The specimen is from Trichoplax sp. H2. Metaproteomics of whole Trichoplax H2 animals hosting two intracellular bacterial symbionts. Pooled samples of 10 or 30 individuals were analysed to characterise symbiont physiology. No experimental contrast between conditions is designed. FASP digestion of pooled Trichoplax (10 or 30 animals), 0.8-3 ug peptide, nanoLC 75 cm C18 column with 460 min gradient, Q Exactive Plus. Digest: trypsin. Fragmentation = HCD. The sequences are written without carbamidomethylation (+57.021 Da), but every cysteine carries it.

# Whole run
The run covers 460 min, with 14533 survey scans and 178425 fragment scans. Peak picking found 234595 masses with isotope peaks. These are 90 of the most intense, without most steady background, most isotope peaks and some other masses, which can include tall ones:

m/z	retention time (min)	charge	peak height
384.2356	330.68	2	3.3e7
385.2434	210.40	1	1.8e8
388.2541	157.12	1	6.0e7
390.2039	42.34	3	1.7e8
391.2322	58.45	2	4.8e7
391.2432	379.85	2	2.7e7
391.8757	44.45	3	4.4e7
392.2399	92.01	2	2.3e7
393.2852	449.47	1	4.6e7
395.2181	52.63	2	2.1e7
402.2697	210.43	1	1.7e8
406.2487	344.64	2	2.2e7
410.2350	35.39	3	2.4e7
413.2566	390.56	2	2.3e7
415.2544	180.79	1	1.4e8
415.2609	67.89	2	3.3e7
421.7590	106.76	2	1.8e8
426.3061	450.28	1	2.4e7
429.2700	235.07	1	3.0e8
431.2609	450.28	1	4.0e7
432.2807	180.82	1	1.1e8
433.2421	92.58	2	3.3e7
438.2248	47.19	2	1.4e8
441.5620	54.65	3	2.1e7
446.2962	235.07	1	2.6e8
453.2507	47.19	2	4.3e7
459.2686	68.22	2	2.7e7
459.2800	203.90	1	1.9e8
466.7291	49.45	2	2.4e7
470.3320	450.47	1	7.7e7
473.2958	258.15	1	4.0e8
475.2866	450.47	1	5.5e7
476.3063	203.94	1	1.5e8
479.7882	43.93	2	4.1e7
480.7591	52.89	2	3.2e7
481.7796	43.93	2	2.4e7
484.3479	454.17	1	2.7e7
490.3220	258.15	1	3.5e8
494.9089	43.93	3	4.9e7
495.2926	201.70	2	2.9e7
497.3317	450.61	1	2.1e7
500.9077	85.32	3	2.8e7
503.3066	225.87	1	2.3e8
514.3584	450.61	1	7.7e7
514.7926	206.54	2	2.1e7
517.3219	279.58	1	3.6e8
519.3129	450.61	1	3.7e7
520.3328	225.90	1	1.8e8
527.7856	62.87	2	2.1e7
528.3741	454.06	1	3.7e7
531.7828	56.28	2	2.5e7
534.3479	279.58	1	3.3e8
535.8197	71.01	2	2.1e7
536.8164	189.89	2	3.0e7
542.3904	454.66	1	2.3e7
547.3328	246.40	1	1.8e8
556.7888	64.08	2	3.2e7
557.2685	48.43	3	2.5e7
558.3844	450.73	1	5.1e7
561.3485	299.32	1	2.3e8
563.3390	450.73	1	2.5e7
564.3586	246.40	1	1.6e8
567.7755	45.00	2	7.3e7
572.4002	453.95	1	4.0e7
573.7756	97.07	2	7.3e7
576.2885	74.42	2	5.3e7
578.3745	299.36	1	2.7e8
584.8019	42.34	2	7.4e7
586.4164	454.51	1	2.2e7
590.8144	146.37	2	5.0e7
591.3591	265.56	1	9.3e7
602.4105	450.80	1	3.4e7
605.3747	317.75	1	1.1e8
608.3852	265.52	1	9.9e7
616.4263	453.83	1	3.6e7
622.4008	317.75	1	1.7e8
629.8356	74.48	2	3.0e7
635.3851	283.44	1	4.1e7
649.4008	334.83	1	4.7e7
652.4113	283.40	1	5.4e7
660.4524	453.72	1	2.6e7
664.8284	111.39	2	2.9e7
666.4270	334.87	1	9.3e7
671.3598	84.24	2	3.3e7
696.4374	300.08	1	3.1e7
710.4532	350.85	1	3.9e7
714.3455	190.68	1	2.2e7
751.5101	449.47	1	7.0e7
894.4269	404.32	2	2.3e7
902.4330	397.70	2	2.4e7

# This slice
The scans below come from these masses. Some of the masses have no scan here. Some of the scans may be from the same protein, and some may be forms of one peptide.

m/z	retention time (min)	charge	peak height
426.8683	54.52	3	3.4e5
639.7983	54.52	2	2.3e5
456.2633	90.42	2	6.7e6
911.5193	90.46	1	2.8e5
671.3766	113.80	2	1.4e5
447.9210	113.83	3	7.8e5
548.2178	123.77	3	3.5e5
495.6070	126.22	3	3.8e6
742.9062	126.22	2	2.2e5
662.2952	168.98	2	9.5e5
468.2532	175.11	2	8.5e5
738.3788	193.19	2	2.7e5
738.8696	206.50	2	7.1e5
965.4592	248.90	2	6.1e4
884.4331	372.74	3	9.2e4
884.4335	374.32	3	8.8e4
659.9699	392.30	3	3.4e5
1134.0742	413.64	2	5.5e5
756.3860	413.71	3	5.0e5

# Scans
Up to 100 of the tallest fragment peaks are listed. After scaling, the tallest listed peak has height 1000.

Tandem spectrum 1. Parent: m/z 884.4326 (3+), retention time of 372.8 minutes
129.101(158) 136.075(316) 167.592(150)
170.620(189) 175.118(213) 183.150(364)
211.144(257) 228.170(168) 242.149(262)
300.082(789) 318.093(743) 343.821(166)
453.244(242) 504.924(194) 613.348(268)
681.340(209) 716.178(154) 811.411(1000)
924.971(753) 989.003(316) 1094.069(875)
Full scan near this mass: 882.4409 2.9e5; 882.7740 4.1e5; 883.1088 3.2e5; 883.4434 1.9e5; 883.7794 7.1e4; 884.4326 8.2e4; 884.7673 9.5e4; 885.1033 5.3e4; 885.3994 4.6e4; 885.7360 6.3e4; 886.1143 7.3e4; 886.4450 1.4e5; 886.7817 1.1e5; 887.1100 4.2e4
Best candidate: DSDFPIQNLPYGIFTSQDNARPR
ID confidence: fairly confident, 90%
Annotation: 136.075 is immonium Y, 175.118 is y1, 183.150 is int PI-CO, 211.144 is int PI, 242.149 is int IQ, 300.082 is b3-H2O, 318.093 is b3, 453.244 is int PIQN, 613.348 is y5, 681.340 is y12++, 811.411 is y14++, 924.971 is y16++, 989.003 is y17++, 1094.069 is y19++

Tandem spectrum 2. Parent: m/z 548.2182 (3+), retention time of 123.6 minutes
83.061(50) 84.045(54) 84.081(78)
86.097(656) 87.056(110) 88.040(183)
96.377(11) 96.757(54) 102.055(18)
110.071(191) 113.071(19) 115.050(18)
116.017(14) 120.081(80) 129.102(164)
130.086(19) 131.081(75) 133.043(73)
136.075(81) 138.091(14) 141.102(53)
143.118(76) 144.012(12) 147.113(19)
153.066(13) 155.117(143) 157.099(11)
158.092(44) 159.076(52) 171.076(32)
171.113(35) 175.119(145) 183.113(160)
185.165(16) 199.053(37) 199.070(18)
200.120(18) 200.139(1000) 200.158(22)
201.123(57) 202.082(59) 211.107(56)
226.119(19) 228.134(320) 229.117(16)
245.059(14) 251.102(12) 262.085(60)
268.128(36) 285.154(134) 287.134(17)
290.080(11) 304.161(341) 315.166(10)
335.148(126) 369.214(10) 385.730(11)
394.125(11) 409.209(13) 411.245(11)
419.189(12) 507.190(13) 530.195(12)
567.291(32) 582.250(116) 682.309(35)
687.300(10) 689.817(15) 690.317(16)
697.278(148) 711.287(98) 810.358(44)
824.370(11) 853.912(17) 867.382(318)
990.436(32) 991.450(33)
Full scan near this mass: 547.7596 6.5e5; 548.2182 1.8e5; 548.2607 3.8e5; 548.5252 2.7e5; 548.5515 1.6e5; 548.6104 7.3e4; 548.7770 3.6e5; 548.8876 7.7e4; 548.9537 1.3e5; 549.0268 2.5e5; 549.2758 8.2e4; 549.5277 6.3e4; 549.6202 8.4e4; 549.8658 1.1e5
Best candidate: CEGDGYHIGFGDCR
ID confidence: fairly confident, 90%
Annotation: 84.045 is immonium E-H2O, 86.097 is immonium L/I, 88.040 is immonium D, 102.055 is immonium E, 110.071 is immonium H, 120.081 is immonium F, 133.043 is a1, 136.075 is immonium Y, 158.092 is y1-NH3, 175.119 is y1, 262.085 is a2, 290.080 is b2, 335.148 is y2, 582.250 is y10-H2O++, 711.287 is y6, 824.370 is y7
Likely co-fragmented peptide: NLGIDYDER/2 at m/z 547.76, with 228.134 is b2, 285.154 is b3, 304.161 is y2, 419.189 is y3, 697.278 is y5, 810.358 is y6, 867.382 is y7

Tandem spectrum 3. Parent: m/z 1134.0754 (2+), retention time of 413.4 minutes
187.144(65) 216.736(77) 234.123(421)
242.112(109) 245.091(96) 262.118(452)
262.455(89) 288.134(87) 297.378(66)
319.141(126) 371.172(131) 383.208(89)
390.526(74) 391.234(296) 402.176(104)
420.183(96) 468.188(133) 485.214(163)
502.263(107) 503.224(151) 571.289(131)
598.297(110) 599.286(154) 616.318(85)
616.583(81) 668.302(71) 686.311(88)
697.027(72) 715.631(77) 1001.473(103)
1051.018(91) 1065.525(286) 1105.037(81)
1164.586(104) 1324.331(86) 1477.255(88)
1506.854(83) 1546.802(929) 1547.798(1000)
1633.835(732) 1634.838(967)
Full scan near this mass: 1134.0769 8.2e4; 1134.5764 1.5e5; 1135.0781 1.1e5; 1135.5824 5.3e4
Best candidate: NFGTTISPWVVTMEALEPFK
ID confidence: fairly confident, 90%
Annotation: 234.123 is a2, 245.091 is b2-NH3, 262.118 is b2, 319.141 is b3, 371.172 is int SPW, 383.208 is int PWV, 391.234 is y3, 402.176 is b4-H2O, 420.183 is b4, 502.263 is y4-H2O, 503.224 is b5-H2O, 616.318 is b6-H2O, 1065.525 is y9, 1164.586 is y10, 1546.802 is y13, 1547.798 is y13 M+1, 1633.835 is y14, 1634.838 is y14 M+1

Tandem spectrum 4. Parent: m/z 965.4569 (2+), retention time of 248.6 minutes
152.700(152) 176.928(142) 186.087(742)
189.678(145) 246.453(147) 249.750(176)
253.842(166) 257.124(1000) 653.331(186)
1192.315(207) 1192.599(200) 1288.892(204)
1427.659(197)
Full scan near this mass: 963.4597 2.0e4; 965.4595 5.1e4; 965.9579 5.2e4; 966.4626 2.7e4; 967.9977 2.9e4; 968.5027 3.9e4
Best candidate: NAAVFNESSLNSFM[+15.9949]GLGR
ID confidence: tentative, 60%
Annotation: 186.087 is b2, 257.124 is b3, 1427.659 is y13

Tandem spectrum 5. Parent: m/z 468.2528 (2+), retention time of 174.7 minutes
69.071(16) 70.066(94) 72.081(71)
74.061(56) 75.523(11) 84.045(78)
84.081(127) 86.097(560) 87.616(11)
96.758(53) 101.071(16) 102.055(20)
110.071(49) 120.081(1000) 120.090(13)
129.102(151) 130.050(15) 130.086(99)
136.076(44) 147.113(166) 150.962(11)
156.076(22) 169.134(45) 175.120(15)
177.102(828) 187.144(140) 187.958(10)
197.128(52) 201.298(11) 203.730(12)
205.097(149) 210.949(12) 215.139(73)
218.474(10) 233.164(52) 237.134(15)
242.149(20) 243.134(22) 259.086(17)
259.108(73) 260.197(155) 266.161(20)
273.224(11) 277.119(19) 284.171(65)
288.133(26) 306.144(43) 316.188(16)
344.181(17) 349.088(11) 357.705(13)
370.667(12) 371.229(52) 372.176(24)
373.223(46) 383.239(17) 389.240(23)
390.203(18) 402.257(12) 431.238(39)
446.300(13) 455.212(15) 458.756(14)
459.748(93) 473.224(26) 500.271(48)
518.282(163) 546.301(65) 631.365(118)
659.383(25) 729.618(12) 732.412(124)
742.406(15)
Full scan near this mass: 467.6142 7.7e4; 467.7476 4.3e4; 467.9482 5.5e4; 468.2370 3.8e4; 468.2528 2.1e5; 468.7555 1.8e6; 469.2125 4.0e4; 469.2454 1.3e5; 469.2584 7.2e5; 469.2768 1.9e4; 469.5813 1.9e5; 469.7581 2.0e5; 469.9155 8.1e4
Best candidate: [+42.0106]-SFLYVHK
ID confidence: confident, 99%
Annotation: 72.081 is immonium V, 84.081 is immonium K-NH3, 86.097 is immonium L/I, 102.055 is a1, 110.071 is immonium H, 120.081 is immonium F, 129.102 is y1-H2O, 130.050 is b1, 130.086 is y1-NH3, 136.076 is immonium Y, 147.113 is y1, 237.134 is int VH, 259.108 is b2-H2O, 266.161 is y2-H2O, 277.119 is b2, 284.171 is y2, 383.239 is y3, 390.203 is b3, 459.748 is parent-NH3++, 546.301 is y4, 659.383 is y5

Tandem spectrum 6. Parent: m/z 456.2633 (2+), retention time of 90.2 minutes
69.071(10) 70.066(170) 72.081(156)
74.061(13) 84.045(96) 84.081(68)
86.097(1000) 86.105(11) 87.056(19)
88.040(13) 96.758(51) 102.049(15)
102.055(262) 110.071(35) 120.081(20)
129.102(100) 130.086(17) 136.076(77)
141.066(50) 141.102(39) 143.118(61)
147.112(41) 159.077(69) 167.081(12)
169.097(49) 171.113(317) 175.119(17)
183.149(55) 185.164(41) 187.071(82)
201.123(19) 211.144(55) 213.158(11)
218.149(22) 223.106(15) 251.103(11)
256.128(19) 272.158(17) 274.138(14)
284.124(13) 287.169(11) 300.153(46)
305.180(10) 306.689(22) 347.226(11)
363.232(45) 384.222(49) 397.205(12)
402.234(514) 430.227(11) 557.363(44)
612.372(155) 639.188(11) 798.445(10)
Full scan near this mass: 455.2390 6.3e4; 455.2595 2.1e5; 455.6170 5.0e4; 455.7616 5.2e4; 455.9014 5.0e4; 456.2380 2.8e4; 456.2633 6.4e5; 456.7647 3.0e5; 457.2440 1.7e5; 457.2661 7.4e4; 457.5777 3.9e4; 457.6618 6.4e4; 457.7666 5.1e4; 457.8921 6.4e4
Best candidate: LGEPIPSAK
ID confidence: confident, 99%
Annotation: 70.066 is immonium P, 84.045 is immonium E-H2O, 84.081 is immonium K-NH3, 86.097 is immonium L/I, 102.055 is immonium E, 129.102 is y1-H2O, 130.086 is y1-NH3, 141.066 is int SA-H2O, 143.118 is a2, 147.112 is y1, 159.077 is int SA, 171.113 is b2, 183.149 is int PI-CO, 187.071 is int GE, 201.123 is y2-NH3, 211.144 is int PI, 218.149 is y2, 256.128 is int PSA, 272.158 is a3, 284.124 is int GEP, 287.169 is y3-H2O, 300.153 is b3, 305.180 is y3, 306.689 is y6++, 384.222 is y4-H2O, 397.205 is b4, 402.234 is y4, 612.372 is y6, 798.445 is y8

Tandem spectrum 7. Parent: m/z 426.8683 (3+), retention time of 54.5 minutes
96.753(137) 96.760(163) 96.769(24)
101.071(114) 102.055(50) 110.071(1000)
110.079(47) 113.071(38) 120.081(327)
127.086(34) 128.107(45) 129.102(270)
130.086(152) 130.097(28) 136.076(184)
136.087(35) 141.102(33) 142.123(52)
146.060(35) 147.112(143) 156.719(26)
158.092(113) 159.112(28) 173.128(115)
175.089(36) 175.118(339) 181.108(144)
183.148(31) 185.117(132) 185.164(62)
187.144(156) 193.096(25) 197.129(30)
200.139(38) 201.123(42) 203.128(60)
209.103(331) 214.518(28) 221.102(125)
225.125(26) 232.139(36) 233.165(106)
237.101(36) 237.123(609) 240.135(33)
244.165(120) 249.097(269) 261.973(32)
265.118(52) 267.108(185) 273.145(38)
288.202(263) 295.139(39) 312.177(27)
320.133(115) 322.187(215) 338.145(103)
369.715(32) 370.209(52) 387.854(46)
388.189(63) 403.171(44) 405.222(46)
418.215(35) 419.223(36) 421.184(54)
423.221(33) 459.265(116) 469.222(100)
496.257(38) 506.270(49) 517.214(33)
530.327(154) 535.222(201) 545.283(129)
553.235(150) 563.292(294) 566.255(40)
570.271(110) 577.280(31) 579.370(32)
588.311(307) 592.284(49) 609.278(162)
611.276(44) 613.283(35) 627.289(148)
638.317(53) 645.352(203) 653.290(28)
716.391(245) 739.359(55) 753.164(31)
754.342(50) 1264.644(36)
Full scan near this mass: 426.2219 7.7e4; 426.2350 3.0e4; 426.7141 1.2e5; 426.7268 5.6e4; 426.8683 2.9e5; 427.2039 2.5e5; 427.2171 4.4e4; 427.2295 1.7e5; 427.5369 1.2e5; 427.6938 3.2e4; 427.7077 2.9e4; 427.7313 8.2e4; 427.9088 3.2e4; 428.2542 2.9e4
Best candidate: EHATNVGTM[+15.9949]FR
ID confidence: confident, 99%
Annotation: 102.055 is a1, 110.071 is immonium H, 120.081 is immonium F, 158.092 is y1-NH3, 175.118 is y1, 249.097 is b2-H2O, 267.108 is b2, 320.133 is b3-H2O, 322.187 is y2, 338.145 is b3, 405.222 is y3-CH4SO, 421.184 is b4-H2O, 469.222 is y3, 506.270 is y4-CH4SO, 535.222 is b5-H2O, 553.235 is b5, 563.292 is y5-CH4SO, 570.271 is y4, 609.278 is y5-H2O, 627.289 is y5

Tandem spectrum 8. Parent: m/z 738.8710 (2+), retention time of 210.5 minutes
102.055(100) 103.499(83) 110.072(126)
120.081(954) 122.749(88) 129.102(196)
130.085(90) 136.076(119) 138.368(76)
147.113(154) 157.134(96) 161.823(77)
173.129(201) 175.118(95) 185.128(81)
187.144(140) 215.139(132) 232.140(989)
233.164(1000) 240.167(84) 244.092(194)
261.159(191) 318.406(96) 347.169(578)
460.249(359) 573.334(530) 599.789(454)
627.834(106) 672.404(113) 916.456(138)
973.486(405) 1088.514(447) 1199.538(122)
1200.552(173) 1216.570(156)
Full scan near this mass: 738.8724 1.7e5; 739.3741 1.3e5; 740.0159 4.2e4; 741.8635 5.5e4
Best candidate: FLQDGDEVIIN[+0.9840]GR
ID confidence: confident, 99%
Annotation: 102.055 is immonium E, 120.081 is immonium F, 175.118 is y1, 232.140 is y2, 233.164 is a2, 244.092 is int QD, 261.159 is b2, 347.169 is y3, 460.249 is y4, 573.334 is y5, 599.789 is y11-H2O++, 672.404 is y6, 916.456 is y8, 973.486 is y9, 1088.514 is y10, 1199.538 is y11-NH3, 1200.552 is y11-NH3 M+1, 1216.570 is y11

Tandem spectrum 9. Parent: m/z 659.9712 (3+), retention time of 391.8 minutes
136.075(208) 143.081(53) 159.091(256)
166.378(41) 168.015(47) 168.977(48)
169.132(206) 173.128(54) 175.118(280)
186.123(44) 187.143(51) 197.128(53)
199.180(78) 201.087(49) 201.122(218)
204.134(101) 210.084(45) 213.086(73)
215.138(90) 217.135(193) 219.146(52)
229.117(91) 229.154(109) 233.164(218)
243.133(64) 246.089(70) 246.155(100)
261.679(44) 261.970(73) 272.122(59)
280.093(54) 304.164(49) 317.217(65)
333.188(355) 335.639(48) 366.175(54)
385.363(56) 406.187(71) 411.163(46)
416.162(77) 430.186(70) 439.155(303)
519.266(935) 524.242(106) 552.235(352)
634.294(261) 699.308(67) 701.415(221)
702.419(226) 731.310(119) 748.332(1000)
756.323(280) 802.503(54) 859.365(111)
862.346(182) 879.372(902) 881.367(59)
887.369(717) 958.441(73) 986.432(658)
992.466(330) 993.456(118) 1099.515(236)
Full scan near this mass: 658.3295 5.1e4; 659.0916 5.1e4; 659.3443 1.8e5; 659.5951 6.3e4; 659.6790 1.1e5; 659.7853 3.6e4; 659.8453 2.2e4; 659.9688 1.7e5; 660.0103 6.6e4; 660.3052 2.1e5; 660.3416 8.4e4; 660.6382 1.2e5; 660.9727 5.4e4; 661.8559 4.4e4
Best candidate: ADDHIFGMVLMNDWSAR
ID confidence: confident, 99%
Annotation: 159.091 is immonium W, 175.118 is y1, 246.089 is int MN, 246.155 is y2, 333.188 is y3, 366.175 is int DHI, 411.163 is a4, 439.155 is b4, 519.266 is y4, 524.242 is a5, 552.235 is b5, 634.294 is y5, 699.308 is b6, 731.310 is y6-NH3, 748.332 is y6, 756.323 is b7, 862.346 is y7-NH3, 879.372 is y7, 887.369 is b8, 958.441 is a9, 986.432 is b9, 992.466 is y8, 1099.515 is b10

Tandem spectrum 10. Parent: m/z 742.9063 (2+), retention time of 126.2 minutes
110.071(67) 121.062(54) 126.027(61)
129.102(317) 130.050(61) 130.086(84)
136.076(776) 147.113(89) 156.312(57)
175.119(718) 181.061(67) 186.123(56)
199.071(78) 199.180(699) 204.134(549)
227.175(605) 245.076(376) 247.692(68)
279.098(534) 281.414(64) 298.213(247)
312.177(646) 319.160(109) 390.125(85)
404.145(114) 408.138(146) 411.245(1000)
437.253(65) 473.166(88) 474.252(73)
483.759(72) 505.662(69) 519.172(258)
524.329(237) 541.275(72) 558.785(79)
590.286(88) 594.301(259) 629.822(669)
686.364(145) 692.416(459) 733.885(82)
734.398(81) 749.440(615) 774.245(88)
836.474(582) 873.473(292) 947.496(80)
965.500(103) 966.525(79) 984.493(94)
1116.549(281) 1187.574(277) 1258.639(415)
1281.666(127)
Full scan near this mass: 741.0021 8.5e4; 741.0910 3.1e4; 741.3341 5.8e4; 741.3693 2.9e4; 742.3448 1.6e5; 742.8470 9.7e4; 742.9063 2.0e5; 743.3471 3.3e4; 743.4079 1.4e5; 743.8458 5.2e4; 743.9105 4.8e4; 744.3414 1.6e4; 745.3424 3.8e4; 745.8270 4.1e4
Best candidate: LLAANEGIIRDDGK
ID confidence: confident, 99%
Annotation: 129.102 is y1-H2O, 130.086 is y1-NH3, 147.113 is y1, 186.123 is y2-H2O, 199.180 is a2, 204.134 is y2, 227.175 is b2, 298.213 is b3, 319.160 is y3, 558.785 is y10++, 590.286 is y5, 594.301 is y11++, 629.822 is y12++, 686.364 is y13++, 734.398 is parent-NH3++, 873.473 is y8, 984.493 is y9-H2O, 1116.549 is y10, 1258.639 is y12, 1281.666 is b12

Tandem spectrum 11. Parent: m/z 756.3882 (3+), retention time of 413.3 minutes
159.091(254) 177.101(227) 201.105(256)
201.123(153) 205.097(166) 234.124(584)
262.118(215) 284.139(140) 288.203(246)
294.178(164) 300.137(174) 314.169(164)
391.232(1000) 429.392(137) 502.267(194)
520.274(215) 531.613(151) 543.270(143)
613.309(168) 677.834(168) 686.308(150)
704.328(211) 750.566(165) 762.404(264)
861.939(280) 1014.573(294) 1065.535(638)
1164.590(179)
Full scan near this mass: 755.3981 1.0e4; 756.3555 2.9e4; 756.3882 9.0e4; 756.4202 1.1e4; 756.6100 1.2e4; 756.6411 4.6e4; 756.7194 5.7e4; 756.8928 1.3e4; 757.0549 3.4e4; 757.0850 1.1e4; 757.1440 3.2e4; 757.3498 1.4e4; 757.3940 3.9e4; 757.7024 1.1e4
The same neutral mass as scan 3, at another charge and at about the same time. Shared peaks include that scan's b2, y3 and y10.
Best candidate: NFGTTISPWVVTMEALEPFK
ID confidence: fairly confident, 90%
Annotation: 159.091 is immonium W, 177.101 is int FG-CO, 201.123 is int IS, 205.097 is int FG, 234.124 is a2, 262.118 is b2, 284.139 is int PW, 294.178 is y2, 314.169 is int EAL, 391.232 is y3, 502.267 is y4-H2O, 520.274 is y4, 704.328 is b7-NH3, 1164.590 is y10

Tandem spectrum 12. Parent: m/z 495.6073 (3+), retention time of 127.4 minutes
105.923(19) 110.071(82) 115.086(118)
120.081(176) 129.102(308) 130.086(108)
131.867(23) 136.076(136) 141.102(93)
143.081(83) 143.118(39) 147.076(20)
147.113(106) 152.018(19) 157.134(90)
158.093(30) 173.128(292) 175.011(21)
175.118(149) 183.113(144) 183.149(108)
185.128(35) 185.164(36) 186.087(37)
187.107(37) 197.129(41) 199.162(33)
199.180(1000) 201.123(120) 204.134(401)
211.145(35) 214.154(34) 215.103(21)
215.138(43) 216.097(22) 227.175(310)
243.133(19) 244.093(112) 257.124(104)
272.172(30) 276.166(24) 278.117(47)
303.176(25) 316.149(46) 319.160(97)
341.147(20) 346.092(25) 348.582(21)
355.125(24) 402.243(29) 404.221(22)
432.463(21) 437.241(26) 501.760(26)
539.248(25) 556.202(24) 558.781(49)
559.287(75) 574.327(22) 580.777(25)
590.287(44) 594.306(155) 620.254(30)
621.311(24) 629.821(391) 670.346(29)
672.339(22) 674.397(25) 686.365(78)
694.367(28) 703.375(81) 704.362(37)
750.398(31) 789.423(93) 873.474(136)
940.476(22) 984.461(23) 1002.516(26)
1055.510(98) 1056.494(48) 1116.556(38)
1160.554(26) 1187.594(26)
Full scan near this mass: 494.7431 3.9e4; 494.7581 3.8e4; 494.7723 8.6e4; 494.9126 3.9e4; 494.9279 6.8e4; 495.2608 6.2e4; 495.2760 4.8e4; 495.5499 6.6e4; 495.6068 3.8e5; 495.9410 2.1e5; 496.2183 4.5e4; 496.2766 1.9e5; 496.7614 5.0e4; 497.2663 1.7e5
The same neutral mass as scan 10, in a different charge state. Recurring here: scan 10's y3, y5, y8, y10, y10++, y11++, y12++ and y13++.
Best candidate: LLAANEGIIRDDGK
ID confidence: confident, 99%
Annotation: 115.086 is int AA-CO, 129.102 is y1-H2O, 130.086 is y1-NH3, 143.081 is int AA, 147.113 is y1, 157.134 is int LA-CO, 158.093 is int AN-CO, 185.128 is int LA, 186.087 is int AN, 187.107 is y2-NH3, 199.180 is a2, 204.134 is y2, 216.097 is int NE-CO, 227.175 is b2, 244.093 is int NE, 257.124 is int AAN, 319.160 is y3, 437.241 is y8++, 501.760 is y9++, 558.781 is y10++, 590.287 is y5, 594.306 is y11++, 621.311 is y12-NH3++, 629.821 is y12++, 686.365 is y13++, 703.375 is y6, 873.474 is y8, 1002.516 is y9, 1116.556 is y10, 1187.594 is y11

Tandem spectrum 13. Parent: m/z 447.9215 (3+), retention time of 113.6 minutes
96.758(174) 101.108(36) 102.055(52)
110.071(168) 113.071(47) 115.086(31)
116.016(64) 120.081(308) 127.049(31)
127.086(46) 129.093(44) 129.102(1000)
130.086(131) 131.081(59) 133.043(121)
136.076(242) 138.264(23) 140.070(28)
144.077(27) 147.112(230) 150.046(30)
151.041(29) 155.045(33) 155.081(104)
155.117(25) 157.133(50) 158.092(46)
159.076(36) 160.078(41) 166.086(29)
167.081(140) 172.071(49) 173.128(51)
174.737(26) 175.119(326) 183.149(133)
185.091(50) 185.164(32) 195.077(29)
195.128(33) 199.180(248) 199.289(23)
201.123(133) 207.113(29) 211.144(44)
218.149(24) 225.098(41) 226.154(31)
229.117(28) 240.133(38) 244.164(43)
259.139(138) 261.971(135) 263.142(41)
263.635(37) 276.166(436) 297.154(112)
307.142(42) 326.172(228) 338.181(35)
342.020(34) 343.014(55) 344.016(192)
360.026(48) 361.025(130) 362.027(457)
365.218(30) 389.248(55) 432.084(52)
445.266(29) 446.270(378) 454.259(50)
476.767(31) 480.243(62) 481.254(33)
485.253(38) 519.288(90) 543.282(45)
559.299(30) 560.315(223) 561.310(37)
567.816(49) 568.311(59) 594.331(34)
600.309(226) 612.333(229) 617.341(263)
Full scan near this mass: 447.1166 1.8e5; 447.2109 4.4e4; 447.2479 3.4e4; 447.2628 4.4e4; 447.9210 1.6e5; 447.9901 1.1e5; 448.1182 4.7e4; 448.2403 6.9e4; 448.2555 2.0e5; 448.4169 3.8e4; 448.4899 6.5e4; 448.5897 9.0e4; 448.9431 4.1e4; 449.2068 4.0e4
Best candidate: GTKPLDLGNGITR
ID confidence: confident, 99%
Annotation: 101.108 is immonium K, 131.081 is a2, 158.092 is y1-NH3, 159.076 is b2, 175.119 is y1, 195.128 is y3++, 259.139 is y2-NH3, 276.166 is y2, 326.172 is int PLD, 389.248 is y3, 446.270 is y4, 519.288 is y10-H2O++, 543.282 is y5-NH3, 560.315 is y5, 594.331 is b6-H2O, 600.309 is y6-NH3, 612.333 is b6, 617.341 is y6

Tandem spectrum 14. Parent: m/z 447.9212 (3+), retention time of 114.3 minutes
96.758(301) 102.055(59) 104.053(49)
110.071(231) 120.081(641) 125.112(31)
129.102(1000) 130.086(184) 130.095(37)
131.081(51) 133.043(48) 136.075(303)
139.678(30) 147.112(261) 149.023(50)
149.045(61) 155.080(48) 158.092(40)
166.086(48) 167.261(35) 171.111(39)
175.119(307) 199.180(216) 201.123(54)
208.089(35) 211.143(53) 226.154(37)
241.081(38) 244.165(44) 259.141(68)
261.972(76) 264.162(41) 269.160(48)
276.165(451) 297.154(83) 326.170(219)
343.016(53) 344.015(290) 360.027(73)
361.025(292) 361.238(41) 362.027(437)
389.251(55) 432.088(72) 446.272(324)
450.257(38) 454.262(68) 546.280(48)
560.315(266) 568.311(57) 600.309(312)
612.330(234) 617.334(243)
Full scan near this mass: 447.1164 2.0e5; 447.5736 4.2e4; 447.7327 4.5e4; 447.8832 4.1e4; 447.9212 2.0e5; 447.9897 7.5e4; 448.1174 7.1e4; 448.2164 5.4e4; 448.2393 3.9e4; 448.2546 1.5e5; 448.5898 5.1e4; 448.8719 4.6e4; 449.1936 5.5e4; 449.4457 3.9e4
Same precursor as scan 13. Recurring here: that scan's b6, y1, y2, y3, y4, y5 and y6.
Best candidate: GTKPLDLGNGITR
ID confidence: confident, 99%
Annotation: 131.081 is a2, 158.092 is y1-NH3, 175.119 is y1, 259.141 is y2-NH3, 269.160 is b3-H2O, 276.165 is y2, 326.170 is int PLD, 389.251 is y3, 446.272 is y4, 454.262 is int KPLD, 560.315 is y5, 600.309 is y6-NH3, 612.330 is b6, 617.334 is y6

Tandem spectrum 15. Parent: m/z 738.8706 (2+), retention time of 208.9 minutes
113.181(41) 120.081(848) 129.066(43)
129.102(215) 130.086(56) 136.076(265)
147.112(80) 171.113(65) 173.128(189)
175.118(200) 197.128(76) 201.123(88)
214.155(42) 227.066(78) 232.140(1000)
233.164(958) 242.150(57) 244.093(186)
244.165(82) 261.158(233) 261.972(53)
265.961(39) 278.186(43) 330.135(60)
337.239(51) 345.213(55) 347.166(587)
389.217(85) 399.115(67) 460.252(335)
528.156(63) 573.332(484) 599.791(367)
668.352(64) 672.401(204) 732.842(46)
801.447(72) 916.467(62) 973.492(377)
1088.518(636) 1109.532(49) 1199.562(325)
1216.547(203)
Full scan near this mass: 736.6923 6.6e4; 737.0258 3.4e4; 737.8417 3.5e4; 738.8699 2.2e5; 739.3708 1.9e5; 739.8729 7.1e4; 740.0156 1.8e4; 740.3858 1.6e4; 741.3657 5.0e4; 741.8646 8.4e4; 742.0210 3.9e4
Same precursor as scan 8, but 2 min earlier. Recurring here: scan 8's y2, y3, y4, y5, y6, y8, y9 and y10.
Best candidate: FLQDGDEVIIN[+0.9840]GR
ID confidence: confident, 99%
Annotation: 120.081 is immonium F, 175.118 is y1, 214.155 is int LQ-CO, 232.140 is y2, 233.164 is a2, 242.150 is int LQ, 244.093 is int QD, 261.158 is b2, 347.166 is y3, 389.217 is b3, 460.252 is y4, 573.332 is y5, 599.791 is y11-H2O++, 672.401 is y6, 801.447 is y7, 916.467 is y8, 973.492 is y9, 1088.518 is y10

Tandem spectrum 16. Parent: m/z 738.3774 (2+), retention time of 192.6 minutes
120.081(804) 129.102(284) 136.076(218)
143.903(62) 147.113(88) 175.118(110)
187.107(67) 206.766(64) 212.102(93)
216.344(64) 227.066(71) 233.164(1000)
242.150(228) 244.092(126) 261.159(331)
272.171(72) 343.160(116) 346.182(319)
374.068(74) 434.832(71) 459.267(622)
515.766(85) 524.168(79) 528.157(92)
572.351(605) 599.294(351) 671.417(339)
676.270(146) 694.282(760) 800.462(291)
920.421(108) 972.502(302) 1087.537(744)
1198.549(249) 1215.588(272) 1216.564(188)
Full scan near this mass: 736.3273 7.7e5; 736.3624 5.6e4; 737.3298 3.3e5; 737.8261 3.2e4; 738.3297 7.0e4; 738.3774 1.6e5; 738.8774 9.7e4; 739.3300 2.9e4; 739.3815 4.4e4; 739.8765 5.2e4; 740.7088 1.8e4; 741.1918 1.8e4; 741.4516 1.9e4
Relative to scan 15, the neutral mass is about 0.99 Da lighter. The peaks in common include that scan's b2 and y1. Moved by the same mass: scan 15's y3 to 346.182, y4 to 459.267, y5 to 572.351, y6 to 671.417, y7 to 800.462.
Best candidate: FLQDGDEVIINGR
ID confidence: confident, 99%
Annotation: 120.081 is immonium F, 175.118 is y1, 233.164 is a2, 242.150 is int LQ, 244.092 is int QD, 261.159 is b2, 346.182 is y3, 459.267 is y4, 572.351 is y5, 599.294 is y11-H2O++, 671.417 is y6, 800.462 is y7, 972.502 is y9, 1087.537 is y10, 1198.549 is y11-NH3, 1215.588 is y11

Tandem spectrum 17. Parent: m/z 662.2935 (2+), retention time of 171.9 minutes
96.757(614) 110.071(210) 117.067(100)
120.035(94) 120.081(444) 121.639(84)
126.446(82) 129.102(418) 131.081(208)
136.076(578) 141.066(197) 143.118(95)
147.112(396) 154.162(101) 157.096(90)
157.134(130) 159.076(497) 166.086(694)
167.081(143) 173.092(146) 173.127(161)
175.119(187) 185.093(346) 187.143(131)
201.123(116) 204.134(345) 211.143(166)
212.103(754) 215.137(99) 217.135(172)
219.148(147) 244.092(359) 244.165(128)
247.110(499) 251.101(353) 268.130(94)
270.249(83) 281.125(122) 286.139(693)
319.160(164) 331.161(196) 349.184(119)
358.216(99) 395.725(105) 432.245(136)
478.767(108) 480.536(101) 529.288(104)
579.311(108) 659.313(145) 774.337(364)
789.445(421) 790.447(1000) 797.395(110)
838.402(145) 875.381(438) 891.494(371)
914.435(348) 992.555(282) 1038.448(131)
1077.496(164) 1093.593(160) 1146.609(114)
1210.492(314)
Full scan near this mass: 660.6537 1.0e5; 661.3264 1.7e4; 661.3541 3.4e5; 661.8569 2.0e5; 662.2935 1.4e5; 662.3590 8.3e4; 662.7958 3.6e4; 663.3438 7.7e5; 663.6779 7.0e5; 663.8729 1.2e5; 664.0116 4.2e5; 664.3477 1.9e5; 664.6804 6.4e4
Best candidate: IGDYTDFYSSR
ID confidence: confident, 99%
Annotation: 120.081 is immonium F, 136.076 is immonium Y, 143.118 is a2, 175.119 is y1, 268.130 is b3-H2O, 286.139 is b3, 349.184 is y3, 659.313 is y5, 774.337 is y6, 875.381 is y7, 1038.448 is y8, 1210.492 is y10

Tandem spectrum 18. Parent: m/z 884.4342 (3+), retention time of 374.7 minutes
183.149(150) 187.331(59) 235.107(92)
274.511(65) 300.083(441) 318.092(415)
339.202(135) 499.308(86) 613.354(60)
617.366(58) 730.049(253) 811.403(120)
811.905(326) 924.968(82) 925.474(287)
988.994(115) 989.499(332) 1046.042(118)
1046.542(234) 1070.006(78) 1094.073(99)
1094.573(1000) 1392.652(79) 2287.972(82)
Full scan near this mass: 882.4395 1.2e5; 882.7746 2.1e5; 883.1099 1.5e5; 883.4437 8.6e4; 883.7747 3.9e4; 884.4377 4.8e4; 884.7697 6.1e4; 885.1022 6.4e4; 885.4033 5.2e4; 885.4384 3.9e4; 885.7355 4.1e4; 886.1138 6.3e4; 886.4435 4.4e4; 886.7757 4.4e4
Same precursor as scan 1, but 2 min later. The peaks in common include that scan's b3, y5, y14++, y16++, y17++ and y19++.
Best candidate: DSDFPIQNLPYGIFTSQDNARPR
ID confidence: fairly confident, 90%
Annotation: 300.083 is b3-H2O, 318.092 is b3, 339.202 is int PIQ, 499.308 is y4, 613.354 is y5, 811.403 is y14++, 924.968 is y16++, 988.994 is y17++, 1094.073 is y19++

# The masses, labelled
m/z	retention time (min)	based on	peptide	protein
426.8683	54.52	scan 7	EHATNVGTM[+15.9949]FR	Fumarylacetoacetase (B3RHY9)
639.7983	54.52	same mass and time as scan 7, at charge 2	EHATNVGTM[+15.9949]FR	Fumarylacetoacetase (B3RHY9)
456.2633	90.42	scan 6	LGEPIPSAK	Fumarylacetoacetase (B3RHY9)
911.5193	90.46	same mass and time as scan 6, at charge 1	LGEPIPSAK	Fumarylacetoacetase (B3RHY9)
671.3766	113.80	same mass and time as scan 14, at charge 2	GTKPLDLGNGITR	Fumarylacetoacetase (B3RHY9)
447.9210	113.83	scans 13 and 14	GTKPLDLGNGITR	Fumarylacetoacetase (B3RHY9)
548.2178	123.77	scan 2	CEGDGYHIGFGDCR	Fumarylacetoacetase (B3RHY9)
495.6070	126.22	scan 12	LLAANEGIIRDDGK	Fumarylacetoacetase (B3RHY9)
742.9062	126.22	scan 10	LLAANEGIIRDDGK	Fumarylacetoacetase (B3RHY9)
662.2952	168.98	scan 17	IGDYTDFYSSR	Fumarylacetoacetase (B3RHY9)
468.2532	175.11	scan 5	[+42.0106]-SFLYVHK	Fumarylacetoacetase (B3RHY9)
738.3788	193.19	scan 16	FLQDGDEVIINGR	Fumarylacetoacetase (B3RHY9)
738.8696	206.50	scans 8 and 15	FLQDGDEVIIN[+0.9840]GR	Fumarylacetoacetase (B3RHY9)
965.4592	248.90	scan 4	NAAVFNESSLNSFM[+15.9949]GLGR (uncertain)	Fumarylacetoacetase (B3RHY9), if the peptide is right
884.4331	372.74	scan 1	DSDFPIQNLPYGIFTSQDNARPR	Fumarylacetoacetase (B3RHY9)
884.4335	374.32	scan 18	DSDFPIQNLPYGIFTSQDNARPR	Fumarylacetoacetase (B3RHY9)
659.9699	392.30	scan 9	ADDHIFGMVLMNDWSAR	Fumarylacetoacetase (B3RHY9)
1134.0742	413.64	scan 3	NFGTTISPWVVTMEALEPFK	Fumarylacetoacetase (B3RHY9)
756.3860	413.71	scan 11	NFGTTISPWVVTMEALEPFK	Fumarylacetoacetase (B3RHY9)

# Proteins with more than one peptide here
- Scans 1, 2, 3, 5, 6, 7, 8, 9, 10, 11, 12, 13, 14, 15, 16, 17 and 18: 11 peptides of Fumarylacetoacetase (TRIADDRAFT_49733, B3RHY9, Trichoplax adhaerens). These scans cover residues 2-31, 88-101, 121-142, 209-234, 251-270, 366-378 and 380-406 of its 414 residues. Scan 4 may belong here too.